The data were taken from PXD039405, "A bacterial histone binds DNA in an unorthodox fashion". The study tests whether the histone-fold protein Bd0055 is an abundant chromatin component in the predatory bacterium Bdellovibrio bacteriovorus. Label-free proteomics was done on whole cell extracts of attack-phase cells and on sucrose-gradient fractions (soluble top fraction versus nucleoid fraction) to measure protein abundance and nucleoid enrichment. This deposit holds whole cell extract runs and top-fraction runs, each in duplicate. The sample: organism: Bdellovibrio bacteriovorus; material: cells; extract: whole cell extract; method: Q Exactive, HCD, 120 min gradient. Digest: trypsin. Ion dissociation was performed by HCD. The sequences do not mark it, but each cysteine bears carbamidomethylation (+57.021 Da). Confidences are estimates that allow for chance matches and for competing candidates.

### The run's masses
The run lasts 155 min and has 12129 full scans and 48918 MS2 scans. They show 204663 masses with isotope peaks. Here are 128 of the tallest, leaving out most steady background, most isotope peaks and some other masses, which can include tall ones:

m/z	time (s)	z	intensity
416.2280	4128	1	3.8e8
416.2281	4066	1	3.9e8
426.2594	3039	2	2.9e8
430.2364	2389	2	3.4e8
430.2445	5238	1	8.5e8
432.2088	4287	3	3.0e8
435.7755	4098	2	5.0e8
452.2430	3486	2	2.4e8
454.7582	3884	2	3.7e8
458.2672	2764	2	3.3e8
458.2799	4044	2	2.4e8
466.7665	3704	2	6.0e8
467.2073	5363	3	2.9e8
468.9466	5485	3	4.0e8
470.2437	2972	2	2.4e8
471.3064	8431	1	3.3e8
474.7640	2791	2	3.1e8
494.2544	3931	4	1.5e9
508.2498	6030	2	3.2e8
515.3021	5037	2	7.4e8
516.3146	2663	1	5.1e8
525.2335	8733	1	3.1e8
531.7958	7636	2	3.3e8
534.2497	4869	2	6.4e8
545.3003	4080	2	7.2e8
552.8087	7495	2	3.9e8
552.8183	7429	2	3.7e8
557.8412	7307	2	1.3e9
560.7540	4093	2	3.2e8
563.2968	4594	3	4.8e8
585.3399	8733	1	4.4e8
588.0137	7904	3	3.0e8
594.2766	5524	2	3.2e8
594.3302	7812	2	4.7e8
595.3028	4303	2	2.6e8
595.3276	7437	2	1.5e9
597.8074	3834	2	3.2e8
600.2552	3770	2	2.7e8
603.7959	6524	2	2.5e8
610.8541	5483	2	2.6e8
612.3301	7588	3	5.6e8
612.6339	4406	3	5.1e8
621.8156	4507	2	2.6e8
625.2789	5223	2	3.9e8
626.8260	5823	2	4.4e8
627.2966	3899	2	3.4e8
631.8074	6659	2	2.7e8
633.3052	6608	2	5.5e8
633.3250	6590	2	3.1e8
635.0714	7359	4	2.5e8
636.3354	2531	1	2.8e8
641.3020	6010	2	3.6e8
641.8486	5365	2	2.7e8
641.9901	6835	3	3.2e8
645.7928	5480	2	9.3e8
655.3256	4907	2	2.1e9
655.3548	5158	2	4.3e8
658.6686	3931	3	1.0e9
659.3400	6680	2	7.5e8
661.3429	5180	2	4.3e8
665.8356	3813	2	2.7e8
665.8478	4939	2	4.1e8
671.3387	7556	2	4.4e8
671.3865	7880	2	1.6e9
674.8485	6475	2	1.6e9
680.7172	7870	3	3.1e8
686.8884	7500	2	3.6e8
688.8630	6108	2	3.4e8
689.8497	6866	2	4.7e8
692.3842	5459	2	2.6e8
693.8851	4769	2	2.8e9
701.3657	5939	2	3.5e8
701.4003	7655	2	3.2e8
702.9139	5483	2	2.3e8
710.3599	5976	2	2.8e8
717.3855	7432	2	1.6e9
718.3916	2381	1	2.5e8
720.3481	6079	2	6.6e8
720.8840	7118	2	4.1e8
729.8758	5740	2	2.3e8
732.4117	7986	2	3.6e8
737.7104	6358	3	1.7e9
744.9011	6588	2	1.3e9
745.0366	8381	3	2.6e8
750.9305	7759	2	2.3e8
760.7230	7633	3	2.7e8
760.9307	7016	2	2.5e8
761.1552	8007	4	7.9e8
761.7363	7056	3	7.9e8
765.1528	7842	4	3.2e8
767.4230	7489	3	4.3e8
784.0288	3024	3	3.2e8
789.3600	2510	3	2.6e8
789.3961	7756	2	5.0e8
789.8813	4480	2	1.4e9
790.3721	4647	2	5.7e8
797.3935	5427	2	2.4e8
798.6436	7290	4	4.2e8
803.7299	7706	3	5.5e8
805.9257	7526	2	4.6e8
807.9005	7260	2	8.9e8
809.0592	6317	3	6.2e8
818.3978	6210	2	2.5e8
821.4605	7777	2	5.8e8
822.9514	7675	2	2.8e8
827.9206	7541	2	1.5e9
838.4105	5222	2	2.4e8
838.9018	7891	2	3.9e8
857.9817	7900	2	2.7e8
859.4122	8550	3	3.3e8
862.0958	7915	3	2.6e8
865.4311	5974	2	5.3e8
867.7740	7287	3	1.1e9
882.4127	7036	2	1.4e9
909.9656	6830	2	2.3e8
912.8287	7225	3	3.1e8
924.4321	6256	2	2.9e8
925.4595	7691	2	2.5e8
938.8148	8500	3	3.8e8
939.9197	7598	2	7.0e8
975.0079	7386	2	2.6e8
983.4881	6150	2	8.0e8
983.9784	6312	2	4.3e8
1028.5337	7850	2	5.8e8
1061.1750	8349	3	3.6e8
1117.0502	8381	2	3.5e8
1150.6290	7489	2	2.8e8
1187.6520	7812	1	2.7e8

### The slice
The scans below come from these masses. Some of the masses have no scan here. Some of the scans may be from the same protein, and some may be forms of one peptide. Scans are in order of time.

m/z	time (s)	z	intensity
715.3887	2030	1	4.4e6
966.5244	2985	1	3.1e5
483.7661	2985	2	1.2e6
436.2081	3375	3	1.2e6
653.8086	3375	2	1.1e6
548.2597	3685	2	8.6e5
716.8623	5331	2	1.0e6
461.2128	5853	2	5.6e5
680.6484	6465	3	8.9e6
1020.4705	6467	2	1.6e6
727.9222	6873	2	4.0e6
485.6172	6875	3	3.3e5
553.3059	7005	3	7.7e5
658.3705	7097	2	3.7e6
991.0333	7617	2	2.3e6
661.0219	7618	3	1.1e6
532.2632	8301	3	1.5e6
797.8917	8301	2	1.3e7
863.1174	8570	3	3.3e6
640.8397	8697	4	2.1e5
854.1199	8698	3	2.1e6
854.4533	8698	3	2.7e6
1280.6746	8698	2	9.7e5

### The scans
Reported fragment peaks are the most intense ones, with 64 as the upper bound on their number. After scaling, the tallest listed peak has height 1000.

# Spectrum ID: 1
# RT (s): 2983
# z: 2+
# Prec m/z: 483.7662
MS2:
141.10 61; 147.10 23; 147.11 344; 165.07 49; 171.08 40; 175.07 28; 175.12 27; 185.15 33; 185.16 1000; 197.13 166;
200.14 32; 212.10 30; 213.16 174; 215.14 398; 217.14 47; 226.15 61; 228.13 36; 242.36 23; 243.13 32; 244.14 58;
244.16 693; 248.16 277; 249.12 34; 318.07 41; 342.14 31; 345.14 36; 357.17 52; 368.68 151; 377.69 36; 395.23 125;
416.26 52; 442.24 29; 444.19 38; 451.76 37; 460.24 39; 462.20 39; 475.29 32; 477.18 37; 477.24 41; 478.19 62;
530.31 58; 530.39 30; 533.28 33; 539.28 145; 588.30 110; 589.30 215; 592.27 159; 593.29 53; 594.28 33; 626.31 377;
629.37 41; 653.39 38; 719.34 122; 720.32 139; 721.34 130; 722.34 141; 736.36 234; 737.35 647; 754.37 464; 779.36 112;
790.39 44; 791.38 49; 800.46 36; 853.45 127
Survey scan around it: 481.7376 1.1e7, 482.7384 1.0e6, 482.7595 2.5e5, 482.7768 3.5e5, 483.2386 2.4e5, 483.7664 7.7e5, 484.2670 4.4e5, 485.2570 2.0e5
Putative peptide: LVQSGSFTK (confidence 0.99)
Source protein: Transcriptional regulator (lysR, Q6MP58)
Ions assigned: 147.11 y1; 248.16 y2; 395.23 y3; 539.28 y5; 626.31 y6; 754.37 y7; 377.69 y7^2; 853.45 y8; 213.16 b2; 736.36 y7-18; 737.35 y7-17; 368.68 y7-18^2; 185.16 a2; 228.13 int VQ; 249.12 int FT

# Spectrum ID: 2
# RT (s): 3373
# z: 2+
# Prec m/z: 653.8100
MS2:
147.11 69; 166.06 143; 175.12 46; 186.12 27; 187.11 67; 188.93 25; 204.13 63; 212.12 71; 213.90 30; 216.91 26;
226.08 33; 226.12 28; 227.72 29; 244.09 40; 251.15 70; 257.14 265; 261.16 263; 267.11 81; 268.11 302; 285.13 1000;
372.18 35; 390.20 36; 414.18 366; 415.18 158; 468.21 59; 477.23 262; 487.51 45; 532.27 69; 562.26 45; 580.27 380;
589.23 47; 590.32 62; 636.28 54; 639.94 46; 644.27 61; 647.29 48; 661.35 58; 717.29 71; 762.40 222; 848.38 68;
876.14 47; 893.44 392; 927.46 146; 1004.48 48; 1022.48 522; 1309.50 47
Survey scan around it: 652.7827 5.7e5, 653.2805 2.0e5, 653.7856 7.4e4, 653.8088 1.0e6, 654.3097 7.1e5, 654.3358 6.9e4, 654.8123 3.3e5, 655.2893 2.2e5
Putative peptide: FHEMTALSEGGK (confidence 0.99)
Source protein: HD-GYP domain-containing protein (Bd1822, Q6MM25)
Ions assigned: 147.11 y1; 204.13 y2; 261.16 y3; 390.20 y4; 477.23 y5; 590.32 y6; 661.35 y7; 762.40 y8; 893.44 y9; 1022.48 y10; 580.27 y11^2; 285.13 b2; 414.18 b3; 717.29 b6; 186.12 y2-18; 187.11 y2-17; 372.18 y4-18; 1004.48 y10-18; 257.14 a2; 226.08 int EGG-18; 244.09 int EGG; 267.11 int HE

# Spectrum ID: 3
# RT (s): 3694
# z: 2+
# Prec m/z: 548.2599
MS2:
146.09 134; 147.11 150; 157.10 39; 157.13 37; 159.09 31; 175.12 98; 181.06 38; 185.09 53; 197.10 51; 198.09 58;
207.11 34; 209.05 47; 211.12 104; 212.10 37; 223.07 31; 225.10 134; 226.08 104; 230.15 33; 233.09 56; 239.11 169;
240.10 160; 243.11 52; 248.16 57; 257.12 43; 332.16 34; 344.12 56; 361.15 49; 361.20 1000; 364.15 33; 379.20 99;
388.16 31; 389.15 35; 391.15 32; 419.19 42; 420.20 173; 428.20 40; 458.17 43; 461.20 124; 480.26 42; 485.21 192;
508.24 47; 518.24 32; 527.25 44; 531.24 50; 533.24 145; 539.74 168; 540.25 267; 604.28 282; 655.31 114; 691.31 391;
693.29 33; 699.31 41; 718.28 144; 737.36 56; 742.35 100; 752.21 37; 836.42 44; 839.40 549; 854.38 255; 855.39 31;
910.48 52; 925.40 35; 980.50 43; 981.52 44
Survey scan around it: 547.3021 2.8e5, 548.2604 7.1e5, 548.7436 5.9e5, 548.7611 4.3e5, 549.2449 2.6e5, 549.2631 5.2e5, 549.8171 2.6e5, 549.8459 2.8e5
Putative peptide: QQPSFEMTK (confidence 0.99)
Source protein: Yip1 domain-containing protein (Bd1554, Q6MMR9)
Ions assigned: 147.11 y1; 248.16 y2; 379.20 y3; 508.24 y4; 655.31 y5; 742.35 y6; 839.40 y7; 420.20 y7^2; 257.12 b2; 230.15 y2-18; 361.20 y3-18; 239.11 b2-18; 240.10 b2-17; 699.31 b6-18; 539.74 prec-17^2; 157.10 int PS-28; 185.09 int PS; 233.09 int MT; 332.16 int PSF; 364.15 int SFE; 461.20 int PSFE; 693.29 int PSFEMT
Probably mixed in: QNYSAGDWR (2+, m/z 548.74): 175.12 y1; 243.11 b2; 533.24 y4; 604.28 y5; 691.31 y6; 854.38 y7

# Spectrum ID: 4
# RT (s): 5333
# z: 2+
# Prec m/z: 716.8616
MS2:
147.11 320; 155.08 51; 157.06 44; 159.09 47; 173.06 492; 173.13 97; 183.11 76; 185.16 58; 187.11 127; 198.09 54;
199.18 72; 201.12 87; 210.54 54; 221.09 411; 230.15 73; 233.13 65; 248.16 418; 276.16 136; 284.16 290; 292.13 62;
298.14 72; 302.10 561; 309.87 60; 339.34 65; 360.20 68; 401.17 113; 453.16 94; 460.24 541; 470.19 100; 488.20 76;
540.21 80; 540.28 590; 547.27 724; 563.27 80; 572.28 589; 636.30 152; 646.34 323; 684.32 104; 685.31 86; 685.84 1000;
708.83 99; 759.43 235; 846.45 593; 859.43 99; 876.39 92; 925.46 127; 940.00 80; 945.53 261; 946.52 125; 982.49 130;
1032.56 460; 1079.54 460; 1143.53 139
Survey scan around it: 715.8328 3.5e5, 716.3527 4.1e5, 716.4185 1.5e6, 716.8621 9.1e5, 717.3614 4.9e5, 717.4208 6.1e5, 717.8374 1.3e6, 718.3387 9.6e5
Putative peptide: GDEVSVSLVSPDTK (confidence 0.99)
Source protein: Transcriptional regulator (lysR, Q6MP58)
Ions assigned: 147.11 y1; 248.16 y2; 460.24 y4; 547.27 y5; 646.34 y6; 759.43 y7; 846.45 y8; 945.53 y9; 1032.56 y10; 173.06 b2; 302.10 b3; 401.17 b4; 488.20 b5; 230.15 y2-18; 470.19 b5-18; 173.13 int SL-28; 183.11 int SL-18; 187.11 int VS; 201.12 int SL; 284.16 int VSP

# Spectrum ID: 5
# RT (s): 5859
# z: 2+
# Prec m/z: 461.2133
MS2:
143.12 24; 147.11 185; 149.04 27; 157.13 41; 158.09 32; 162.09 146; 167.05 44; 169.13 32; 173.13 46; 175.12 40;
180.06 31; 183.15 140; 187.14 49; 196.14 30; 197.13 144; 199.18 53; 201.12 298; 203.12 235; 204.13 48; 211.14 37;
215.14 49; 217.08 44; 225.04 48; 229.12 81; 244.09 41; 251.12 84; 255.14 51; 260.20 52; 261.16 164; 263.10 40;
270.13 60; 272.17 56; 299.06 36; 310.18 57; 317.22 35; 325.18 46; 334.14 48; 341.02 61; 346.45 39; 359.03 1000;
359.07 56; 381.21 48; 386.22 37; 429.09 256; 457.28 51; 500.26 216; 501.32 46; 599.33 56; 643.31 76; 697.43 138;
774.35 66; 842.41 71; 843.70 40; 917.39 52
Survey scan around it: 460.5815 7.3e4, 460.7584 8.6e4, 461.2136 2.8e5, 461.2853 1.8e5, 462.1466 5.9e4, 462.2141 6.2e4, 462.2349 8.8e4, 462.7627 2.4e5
Putative peptide: FMDFAYK (confidence 0.90)
Source protein: Transcriptional regulator (lysR, Q6MP58)
Ions assigned: 147.11 y1; 310.18 y2; 381.21 y3; 643.31 y5; 774.35 y6; 251.12 a2

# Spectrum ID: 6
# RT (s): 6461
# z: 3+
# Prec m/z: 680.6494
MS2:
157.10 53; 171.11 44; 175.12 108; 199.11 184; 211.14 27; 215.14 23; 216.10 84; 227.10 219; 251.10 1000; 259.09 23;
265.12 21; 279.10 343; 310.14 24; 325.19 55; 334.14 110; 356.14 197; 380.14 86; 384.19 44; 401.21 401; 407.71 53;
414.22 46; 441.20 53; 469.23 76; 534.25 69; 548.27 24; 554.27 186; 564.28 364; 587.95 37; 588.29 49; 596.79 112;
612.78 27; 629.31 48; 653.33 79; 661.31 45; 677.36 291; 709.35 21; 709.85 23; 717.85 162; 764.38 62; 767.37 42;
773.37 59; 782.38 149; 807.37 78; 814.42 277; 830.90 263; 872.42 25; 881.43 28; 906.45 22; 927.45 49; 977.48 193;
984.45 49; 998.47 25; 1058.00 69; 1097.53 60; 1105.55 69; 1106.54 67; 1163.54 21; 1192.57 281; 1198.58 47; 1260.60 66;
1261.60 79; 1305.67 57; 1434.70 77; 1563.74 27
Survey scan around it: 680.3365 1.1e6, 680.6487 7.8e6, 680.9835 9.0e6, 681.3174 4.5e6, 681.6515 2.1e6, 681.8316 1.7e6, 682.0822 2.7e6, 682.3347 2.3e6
Putative peptide: DYTPEELSQYHLYPER (confidence 0.99)
Source protein: HD-GYP domain-containing protein (Bd1822, Q6MM25)
Ions assigned: 175.12 y1; 401.21 y3; 564.28 y4; 677.36 y5; 814.42 y6; 407.71 y6^2; 977.48 y7; 1105.55 y8; 1192.57 y9; 596.79 y9^2; 1305.67 y10; 653.33 y10^2; 1434.70 y11; 717.85 y11^2; 1563.74 y12; 782.38 y12^2; 830.90 y13^2; 554.27 y13^3; 881.43 y14^2; 587.95 y14^3; 279.10 b2; 380.14 b3; 384.19 y3-17; 709.35 y11-17^2; 773.37 y12-18^2; 872.42 y14-18^2; 251.10 a2; 171.11 int TP-28; 199.11 int TP; 216.10 int SQ; 227.10 int PE; 259.09 int EE; 265.12 int YT; 356.14 int PEE; 414.22 int YHL; 469.23 int PEEL; 588.29 y14^3 isotope; 709.85 y11-17^2 isotope

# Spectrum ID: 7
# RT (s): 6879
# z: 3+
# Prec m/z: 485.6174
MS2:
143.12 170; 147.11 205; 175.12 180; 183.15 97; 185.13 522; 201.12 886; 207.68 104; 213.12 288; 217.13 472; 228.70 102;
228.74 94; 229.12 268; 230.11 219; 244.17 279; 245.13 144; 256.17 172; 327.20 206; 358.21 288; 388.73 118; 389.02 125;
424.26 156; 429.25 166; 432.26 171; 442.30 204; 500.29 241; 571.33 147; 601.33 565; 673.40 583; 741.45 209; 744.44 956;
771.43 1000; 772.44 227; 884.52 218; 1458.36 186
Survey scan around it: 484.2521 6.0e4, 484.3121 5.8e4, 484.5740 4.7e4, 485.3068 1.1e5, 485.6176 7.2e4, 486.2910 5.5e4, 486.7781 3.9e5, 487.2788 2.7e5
Putative peptide: LAAAPFLGLTQQPK (confidence 0.99)
Source protein: Transcriptional regulator (lysR, Q6MP58)
Ions assigned: 147.11 y1; 244.17 y2; 500.29 y4; 601.33 y5; 771.43 y7; 884.52 y8; 185.13 b2; 256.17 b3; 327.20 b4; 424.26 b5; 571.33 b6; 358.21 int PFL; 429.25 int APFL

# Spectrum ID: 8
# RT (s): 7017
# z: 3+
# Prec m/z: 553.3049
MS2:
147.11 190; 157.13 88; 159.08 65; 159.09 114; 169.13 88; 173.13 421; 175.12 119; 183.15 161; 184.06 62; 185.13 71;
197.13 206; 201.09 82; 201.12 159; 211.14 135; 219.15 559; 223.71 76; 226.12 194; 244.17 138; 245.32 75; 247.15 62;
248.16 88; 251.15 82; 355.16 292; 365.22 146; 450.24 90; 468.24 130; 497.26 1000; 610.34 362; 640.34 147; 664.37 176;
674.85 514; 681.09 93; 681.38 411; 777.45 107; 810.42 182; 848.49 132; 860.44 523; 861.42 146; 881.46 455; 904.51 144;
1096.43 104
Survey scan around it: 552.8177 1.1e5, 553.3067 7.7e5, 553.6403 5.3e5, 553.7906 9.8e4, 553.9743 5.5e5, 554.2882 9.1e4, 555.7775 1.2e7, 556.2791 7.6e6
Putative peptide: VPLPQEIAEAIGQHR (confidence 0.99)
Source protein: HD-GYP domain-containing protein (Bd1822, Q6MM25)
Ions assigned: 175.12 y1; 497.26 y4; 610.34 y5; 681.38 y6; 810.42 y7; 881.46 y8; 674.85 y12^2; 450.24 y12^3; 197.13 b2; 664.37 b6; 777.45 b7; 848.49 b8; 169.13 a2; 157.13 int IA-28; 183.15 int PL-28; 185.13 int IA; 201.09 int AE; 211.14 int PL; 226.12 int PQ; 355.16 int PQE

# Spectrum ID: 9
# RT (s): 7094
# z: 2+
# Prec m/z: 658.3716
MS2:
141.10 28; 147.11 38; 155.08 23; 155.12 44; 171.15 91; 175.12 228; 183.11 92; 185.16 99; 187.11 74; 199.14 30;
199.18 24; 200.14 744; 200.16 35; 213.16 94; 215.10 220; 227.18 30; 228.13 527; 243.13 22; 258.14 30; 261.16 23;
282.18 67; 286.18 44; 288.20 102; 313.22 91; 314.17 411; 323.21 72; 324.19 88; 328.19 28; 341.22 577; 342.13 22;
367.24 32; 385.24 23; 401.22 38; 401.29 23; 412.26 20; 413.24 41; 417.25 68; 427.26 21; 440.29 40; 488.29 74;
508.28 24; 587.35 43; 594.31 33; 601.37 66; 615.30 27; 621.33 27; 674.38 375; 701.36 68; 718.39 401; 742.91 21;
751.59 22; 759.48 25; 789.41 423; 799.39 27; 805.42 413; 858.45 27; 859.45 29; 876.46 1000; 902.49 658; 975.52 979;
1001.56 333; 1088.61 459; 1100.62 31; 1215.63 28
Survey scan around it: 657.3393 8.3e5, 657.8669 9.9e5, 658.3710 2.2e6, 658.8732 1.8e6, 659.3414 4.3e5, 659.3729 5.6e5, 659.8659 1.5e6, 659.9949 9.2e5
Putative peptide: NLLVASPGFLER (confidence 0.99)
Source protein: Transcriptional regulator (lysR, Q6MP58)
Ions assigned: 175.12 y1; 417.25 y3; 621.33 y5; 718.39 y6; 805.42 y7; 876.46 y8; 975.52 y9; 1088.61 y10; 228.13 b2; 341.22 b3; 440.29 b4; 701.36 y6-17; 858.45 y8-18; 323.21 b3-18; 324.19 b3-17; 200.14 a2; 313.22 a3; 155.08 int PG; 185.16 int LV-28; 199.18 int LL-28; 213.16 int LV; 227.18 int LL; 243.13 int LE; 258.14 int VAS; 859.45 y8-18 isotope

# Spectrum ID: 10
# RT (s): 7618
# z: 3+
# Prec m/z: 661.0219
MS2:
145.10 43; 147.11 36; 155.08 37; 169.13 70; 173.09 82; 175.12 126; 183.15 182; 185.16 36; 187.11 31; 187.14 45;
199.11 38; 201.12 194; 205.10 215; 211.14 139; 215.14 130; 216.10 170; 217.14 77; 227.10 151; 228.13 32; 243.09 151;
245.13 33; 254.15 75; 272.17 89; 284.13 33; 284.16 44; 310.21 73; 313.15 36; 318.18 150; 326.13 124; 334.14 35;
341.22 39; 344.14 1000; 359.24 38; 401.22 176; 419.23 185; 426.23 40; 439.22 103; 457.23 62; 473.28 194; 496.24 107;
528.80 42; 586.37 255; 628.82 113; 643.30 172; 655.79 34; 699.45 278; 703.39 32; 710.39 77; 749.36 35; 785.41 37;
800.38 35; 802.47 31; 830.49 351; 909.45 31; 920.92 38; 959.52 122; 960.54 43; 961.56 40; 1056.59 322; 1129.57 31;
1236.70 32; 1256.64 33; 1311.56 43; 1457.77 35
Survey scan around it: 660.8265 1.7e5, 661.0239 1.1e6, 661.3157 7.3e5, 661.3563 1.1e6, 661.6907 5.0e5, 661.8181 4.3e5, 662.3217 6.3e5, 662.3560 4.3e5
Putative peptide: TNPIVTANNPEMLLNLAR (confidence 0.99)
Source protein: Transcriptional regulator (lysR, Q6MP58)
Ions assigned: 175.12 y1; 359.24 y3; 473.28 y4; 586.37 y5; 699.45 y6; 830.49 y7; 1056.59 y9; 528.80 y9^2; 216.10 b2; 313.15 b3; 426.23 b4; 310.21 int PIV; 341.22 int LLN

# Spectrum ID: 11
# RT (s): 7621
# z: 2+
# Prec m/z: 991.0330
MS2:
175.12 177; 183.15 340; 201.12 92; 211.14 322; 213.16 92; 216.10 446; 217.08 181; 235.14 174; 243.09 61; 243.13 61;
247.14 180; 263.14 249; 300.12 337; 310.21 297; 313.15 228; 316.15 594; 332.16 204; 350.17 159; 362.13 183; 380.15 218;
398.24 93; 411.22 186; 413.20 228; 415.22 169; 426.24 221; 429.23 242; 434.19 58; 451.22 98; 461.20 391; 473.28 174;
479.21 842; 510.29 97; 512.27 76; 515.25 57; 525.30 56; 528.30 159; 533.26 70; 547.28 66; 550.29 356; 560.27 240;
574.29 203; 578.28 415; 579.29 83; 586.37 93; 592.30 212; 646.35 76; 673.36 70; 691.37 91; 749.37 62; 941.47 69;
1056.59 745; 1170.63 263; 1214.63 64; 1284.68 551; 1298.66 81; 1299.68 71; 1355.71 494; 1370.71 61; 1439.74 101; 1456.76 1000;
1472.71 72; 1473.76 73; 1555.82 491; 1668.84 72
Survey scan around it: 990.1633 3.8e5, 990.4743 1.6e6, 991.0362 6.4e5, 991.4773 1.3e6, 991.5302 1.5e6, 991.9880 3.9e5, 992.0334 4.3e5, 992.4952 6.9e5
Same neutral mass as scan 10, in a different charge state and at about the same time. Recurring here: scan 10's b2, b3, b4, y1, y4, y5 and y9.
Putative peptide: TNPIVTANNPEMLLNLAR (confidence 0.99)
Source protein: Transcriptional regulator (lysR, Q6MP58)
Ions assigned: 175.12 y1; 473.28 y4; 586.37 y5; 1056.59 y9; 1170.63 y10; 1284.68 y11; 1355.71 y12; 1456.76 y13; 1555.82 y14; 216.10 b2; 313.15 b3; 426.24 b4; 525.30 b5; 1439.74 y13-17; 398.24 a4; 310.21 int PIV

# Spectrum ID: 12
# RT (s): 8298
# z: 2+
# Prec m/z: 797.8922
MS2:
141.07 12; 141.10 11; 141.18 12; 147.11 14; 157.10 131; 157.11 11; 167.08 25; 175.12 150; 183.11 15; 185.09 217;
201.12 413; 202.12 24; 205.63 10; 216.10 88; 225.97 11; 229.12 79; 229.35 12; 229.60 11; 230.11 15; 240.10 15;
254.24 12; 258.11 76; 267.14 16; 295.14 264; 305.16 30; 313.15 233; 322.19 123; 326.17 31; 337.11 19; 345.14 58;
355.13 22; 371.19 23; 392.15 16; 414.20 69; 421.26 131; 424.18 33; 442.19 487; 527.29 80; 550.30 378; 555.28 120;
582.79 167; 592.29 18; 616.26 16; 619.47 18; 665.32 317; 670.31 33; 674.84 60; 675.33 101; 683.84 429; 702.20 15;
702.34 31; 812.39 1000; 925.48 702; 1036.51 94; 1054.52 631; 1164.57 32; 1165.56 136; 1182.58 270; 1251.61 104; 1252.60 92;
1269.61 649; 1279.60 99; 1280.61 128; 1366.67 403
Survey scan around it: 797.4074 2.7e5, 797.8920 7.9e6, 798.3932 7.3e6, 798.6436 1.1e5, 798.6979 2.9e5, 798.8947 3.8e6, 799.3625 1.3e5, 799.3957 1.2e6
Putative peptide: DLPSQEIFDEVFR (confidence 0.99)
Source protein: HD-GYP domain-containing protein (Bd1822, Q6MM25)
Ions assigned: 175.12 y1; 322.19 y2; 421.26 y3; 550.30 y4; 665.32 y5; 812.39 y6; 925.48 y7; 1054.52 y8; 1182.58 y9; 1269.61 y10; 1366.67 y11; 683.84 y11^2; 229.12 b2; 326.17 b3; 670.31 b6; 157.11 y1-18; 305.16 y2-17; 1036.51 y8-18; 1164.57 y9-18; 1165.56 y9-17; 582.79 y9-18^2; 1251.61 y10-18; 1252.60 y10-17; 674.84 y11-18^2; 675.33 y11-17^2; 201.12 a2; 157.10 int PS-28; 167.08 int PS-18; 185.09 int PS; 216.10 int SQ; 230.11 int QE-28; 240.10 int QE-18; 258.11 int QE; 295.14 int PSQ-18; 313.15 int PSQ; 345.14 int SQE; 371.19 int QEI; 392.15 int FDE; 442.19 int PSQE; 555.28 int PSQEI; 702.34 int PSQEIF

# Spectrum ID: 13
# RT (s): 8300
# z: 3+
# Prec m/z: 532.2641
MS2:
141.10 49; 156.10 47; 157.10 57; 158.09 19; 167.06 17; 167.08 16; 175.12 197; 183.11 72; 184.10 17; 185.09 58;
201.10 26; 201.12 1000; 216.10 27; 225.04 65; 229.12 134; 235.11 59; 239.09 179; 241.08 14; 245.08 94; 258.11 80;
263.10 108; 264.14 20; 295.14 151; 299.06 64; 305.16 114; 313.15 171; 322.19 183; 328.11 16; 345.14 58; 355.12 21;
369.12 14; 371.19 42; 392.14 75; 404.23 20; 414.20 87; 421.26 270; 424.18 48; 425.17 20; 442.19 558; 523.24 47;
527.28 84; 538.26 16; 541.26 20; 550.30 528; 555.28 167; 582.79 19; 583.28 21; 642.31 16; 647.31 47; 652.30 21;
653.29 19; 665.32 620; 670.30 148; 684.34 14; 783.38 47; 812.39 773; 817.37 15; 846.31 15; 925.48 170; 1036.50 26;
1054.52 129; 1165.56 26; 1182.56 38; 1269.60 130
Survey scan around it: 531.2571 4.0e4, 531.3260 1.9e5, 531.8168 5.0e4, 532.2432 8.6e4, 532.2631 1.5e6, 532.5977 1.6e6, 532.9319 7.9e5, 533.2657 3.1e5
Same neutral mass as scan 12, in a different charge state and at about the same time. Shared peaks include that scan's y2, y3, y4, y5, y6, y7, y8 and y10.
Putative peptide: DLPSQEIFDEVFR (confidence 0.99)
Source protein: HD-GYP domain-containing protein (Bd1822, Q6MM25)
Ions assigned: 175.12 y1; 322.19 y2; 421.26 y3; 550.30 y4; 665.32 y5; 812.39 y6; 925.48 y7; 1054.52 y8; 1269.60 y10; 229.12 b2; 541.26 b5; 670.30 b6; 783.38 b7; 158.09 y1-17; 305.16 y2-17; 404.23 y3-17; 647.31 y5-18; 1036.50 y8-18; 1165.56 y9-17; 582.79 y9-18^2; 583.28 y9-17^2; 652.30 b6-18; 201.12 a2; 642.31 a6; 157.10 int PS-28; 167.08 int PS-18; 185.09 int PS; 216.10 int SQ; 235.11 int FD-28; 245.08 int DE; 258.11 int QE; 263.10 int FD; 295.14 int PSQ-18; 313.15 int PSQ; 345.14 int SQE; 371.19 int QEI; 392.14 int FDE; 442.19 int PSQE; 555.28 int PSQEI

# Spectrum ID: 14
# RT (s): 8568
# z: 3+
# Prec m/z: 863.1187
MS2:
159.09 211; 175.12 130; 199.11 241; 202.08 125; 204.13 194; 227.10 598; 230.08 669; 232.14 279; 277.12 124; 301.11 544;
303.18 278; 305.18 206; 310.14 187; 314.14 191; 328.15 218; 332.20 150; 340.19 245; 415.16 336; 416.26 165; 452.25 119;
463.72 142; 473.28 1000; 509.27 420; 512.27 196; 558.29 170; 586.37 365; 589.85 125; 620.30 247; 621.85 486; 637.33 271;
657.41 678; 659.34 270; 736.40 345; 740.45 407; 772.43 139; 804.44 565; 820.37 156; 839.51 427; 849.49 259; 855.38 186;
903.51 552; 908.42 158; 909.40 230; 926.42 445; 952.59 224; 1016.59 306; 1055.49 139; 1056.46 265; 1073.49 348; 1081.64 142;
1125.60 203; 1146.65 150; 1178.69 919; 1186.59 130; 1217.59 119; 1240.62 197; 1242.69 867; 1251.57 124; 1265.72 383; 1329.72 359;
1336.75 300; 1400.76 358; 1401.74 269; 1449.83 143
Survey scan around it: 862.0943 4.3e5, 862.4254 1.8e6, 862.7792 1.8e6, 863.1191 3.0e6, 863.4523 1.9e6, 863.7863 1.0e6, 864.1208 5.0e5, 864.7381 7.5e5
Putative peptide: no peptide assigned
A peptide near this m/z would explain some peaks: ATSAGVAVAASNGTWDFELVQGFTGK (3+, m/z 862.09): 204.13 y2; 305.18 y3; 509.27 y5; 558.29 b7; 637.33 y6; 736.40 y7; 1125.60 y10; 1240.62 y11

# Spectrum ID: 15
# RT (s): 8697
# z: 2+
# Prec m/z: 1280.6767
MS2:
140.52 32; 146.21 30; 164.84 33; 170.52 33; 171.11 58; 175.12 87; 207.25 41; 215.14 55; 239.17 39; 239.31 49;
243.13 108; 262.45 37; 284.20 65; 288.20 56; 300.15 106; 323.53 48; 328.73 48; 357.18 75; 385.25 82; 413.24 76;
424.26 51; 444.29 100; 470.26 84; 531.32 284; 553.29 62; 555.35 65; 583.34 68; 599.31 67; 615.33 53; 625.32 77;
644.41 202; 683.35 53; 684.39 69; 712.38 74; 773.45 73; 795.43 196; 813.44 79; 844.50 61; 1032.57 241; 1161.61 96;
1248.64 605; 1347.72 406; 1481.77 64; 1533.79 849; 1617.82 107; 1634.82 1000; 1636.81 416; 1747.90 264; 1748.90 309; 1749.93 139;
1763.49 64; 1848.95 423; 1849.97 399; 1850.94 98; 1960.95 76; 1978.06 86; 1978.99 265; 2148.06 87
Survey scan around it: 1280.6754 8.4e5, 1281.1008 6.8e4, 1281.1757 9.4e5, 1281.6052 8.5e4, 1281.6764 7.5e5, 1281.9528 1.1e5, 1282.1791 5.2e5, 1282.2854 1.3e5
Putative peptide: GLIEGLETLTGEVSESTAEISGVIR (confidence 0.99)
Source protein: Transcriptional regulator (lysR, Q6MP58)
Ions assigned: 175.12 y1; 288.20 y2; 444.29 y4; 531.32 y5; 644.41 y6; 773.45 y7; 844.50 y8; 1032.57 y10; 1161.61 y11; 1248.64 y12; 1347.72 y13; 1533.79 y15; 1634.82 y16; 1747.90 y17; 1848.95 y18; 171.11 b2; 284.20 b3; 413.24 b4; 470.26 b5; 583.34 b6; 712.38 b7; 813.44 b8; 1617.82 y16-17; 1960.95 y19-17; 795.43 b8-18; 385.25 a4; 555.35 a6; 684.39 a7; 215.14 int TL; 243.13 int IE; 300.15 int IEG; 1748.90 y17 isotope

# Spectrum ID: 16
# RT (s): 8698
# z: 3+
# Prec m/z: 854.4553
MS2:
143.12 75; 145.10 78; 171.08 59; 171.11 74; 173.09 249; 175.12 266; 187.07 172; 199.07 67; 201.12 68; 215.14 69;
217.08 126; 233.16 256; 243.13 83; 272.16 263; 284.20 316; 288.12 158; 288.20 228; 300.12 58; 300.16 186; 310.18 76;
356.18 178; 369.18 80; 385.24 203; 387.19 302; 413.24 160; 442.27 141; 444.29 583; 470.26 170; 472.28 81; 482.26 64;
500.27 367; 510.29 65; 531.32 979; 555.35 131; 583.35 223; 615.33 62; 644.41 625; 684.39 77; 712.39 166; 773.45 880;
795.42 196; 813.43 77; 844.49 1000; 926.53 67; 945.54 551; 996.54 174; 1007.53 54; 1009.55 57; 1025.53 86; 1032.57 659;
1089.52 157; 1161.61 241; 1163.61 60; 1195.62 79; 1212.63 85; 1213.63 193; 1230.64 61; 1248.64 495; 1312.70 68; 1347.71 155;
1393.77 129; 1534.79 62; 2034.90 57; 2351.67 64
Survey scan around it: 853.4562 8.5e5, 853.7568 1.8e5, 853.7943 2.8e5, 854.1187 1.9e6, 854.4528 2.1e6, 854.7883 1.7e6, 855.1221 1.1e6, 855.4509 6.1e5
Putative peptide: GLIEGLETLTGEVSESTAEISGVIR with an M+1 precursor (confidence 0.99)
Source protein: Transcriptional regulator (lysR, Q6MP58)
Ions assigned: 175.12 y1; 288.20 y2; 444.29 y4; 531.32 y5; 644.41 y6; 773.45 y7; 844.49 y8; 945.54 y9; 1032.57 y10; 1161.61 y11; 1248.64 y12; 1347.71 y13; 1195.62 y23^2; 171.11 b2; 284.20 b3; 413.24 b4; 470.26 b5; 583.35 b6; 712.39 b7; 813.43 b8; 926.53 b9; 1213.63 b12; 1312.70 b13; 1230.64 y12-18; 795.42 b8-18; 1009.55 b10-18; 143.12 a2; 385.24 a4; 442.27 a5; 555.35 a6; 684.39 a7; 145.10 int TA-28; 173.09 int TA; 187.07 int EG; 199.07 int SE-18; 201.12 int IS; 215.14 int TL; 217.08 int SE; 243.13 int IE; 272.16 int LTG; 288.12 int TGE; 300.16 int IEG; 387.19 int TGEV

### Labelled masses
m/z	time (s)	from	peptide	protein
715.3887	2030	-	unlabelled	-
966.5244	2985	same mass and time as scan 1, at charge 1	LVQSGSFTK	lysR
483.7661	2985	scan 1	LVQSGSFTK	lysR
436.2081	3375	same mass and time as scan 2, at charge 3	FHEMTALSEGGK	HD-GYP domain-containing protein (Q6MM25)
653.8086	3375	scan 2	FHEMTALSEGGK	HD-GYP domain-containing protein (Q6MM25)
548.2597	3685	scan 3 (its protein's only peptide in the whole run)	QQPSFEMTK	Yip1 domain-containing protein (Q6MMR9) (rests on one peptide)
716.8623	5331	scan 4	GDEVSVSLVSPDTK	lysR
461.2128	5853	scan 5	FMDFAYK	lysR
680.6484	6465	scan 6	DYTPEELSQYHLYPER	HD-GYP domain-containing protein (Q6MM25)
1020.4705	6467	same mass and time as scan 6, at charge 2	DYTPEELSQYHLYPER	HD-GYP domain-containing protein (Q6MM25)
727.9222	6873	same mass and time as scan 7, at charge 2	LAAAPFLGLTQQPK	lysR
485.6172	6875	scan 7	LAAAPFLGLTQQPK	lysR
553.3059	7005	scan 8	VPLPQEIAEAIGQHR	HD-GYP domain-containing protein (Q6MM25)
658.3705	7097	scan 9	NLLVASPGFLER	lysR
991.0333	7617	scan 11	TNPIVTANNPEMLLNLAR	lysR
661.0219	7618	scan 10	TNPIVTANNPEMLLNLAR	lysR
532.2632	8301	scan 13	DLPSQEIFDEVFR	HD-GYP domain-containing protein (Q6MM25)
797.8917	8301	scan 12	DLPSQEIFDEVFR	HD-GYP domain-containing protein (Q6MM25)
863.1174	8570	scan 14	unlabelled	-
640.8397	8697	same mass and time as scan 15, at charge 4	GLIEGLETLTGEVSESTAEISGVIR	lysR
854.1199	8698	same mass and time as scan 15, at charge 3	GLIEGLETLTGEVSESTAEISGVIR	lysR
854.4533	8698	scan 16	GLIEGLETLTGEVSESTAEISGVIR with an M+1 precursor	lysR
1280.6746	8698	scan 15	GLIEGLETLTGEVSESTAEISGVIR	lysR

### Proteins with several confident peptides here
- Scans 1, 4, 5, 7, 9, 10, 11, 15 and 16: 7 peptides of Transcriptional regulator (lysR, Q6MP58). These scans cover residues 28-36, 86-110, 178-189, 199-212, 228-245, 276-289 and 298-304 of its 312 residues.
- Scans 2, 6, 8, 12 and 13: 4 peptides of HD-GYP domain-containing protein (Bd1822, Q6MM25). These scans cover residues 271-283, 344-359, 369-383 and 413-424 of its 463 residues.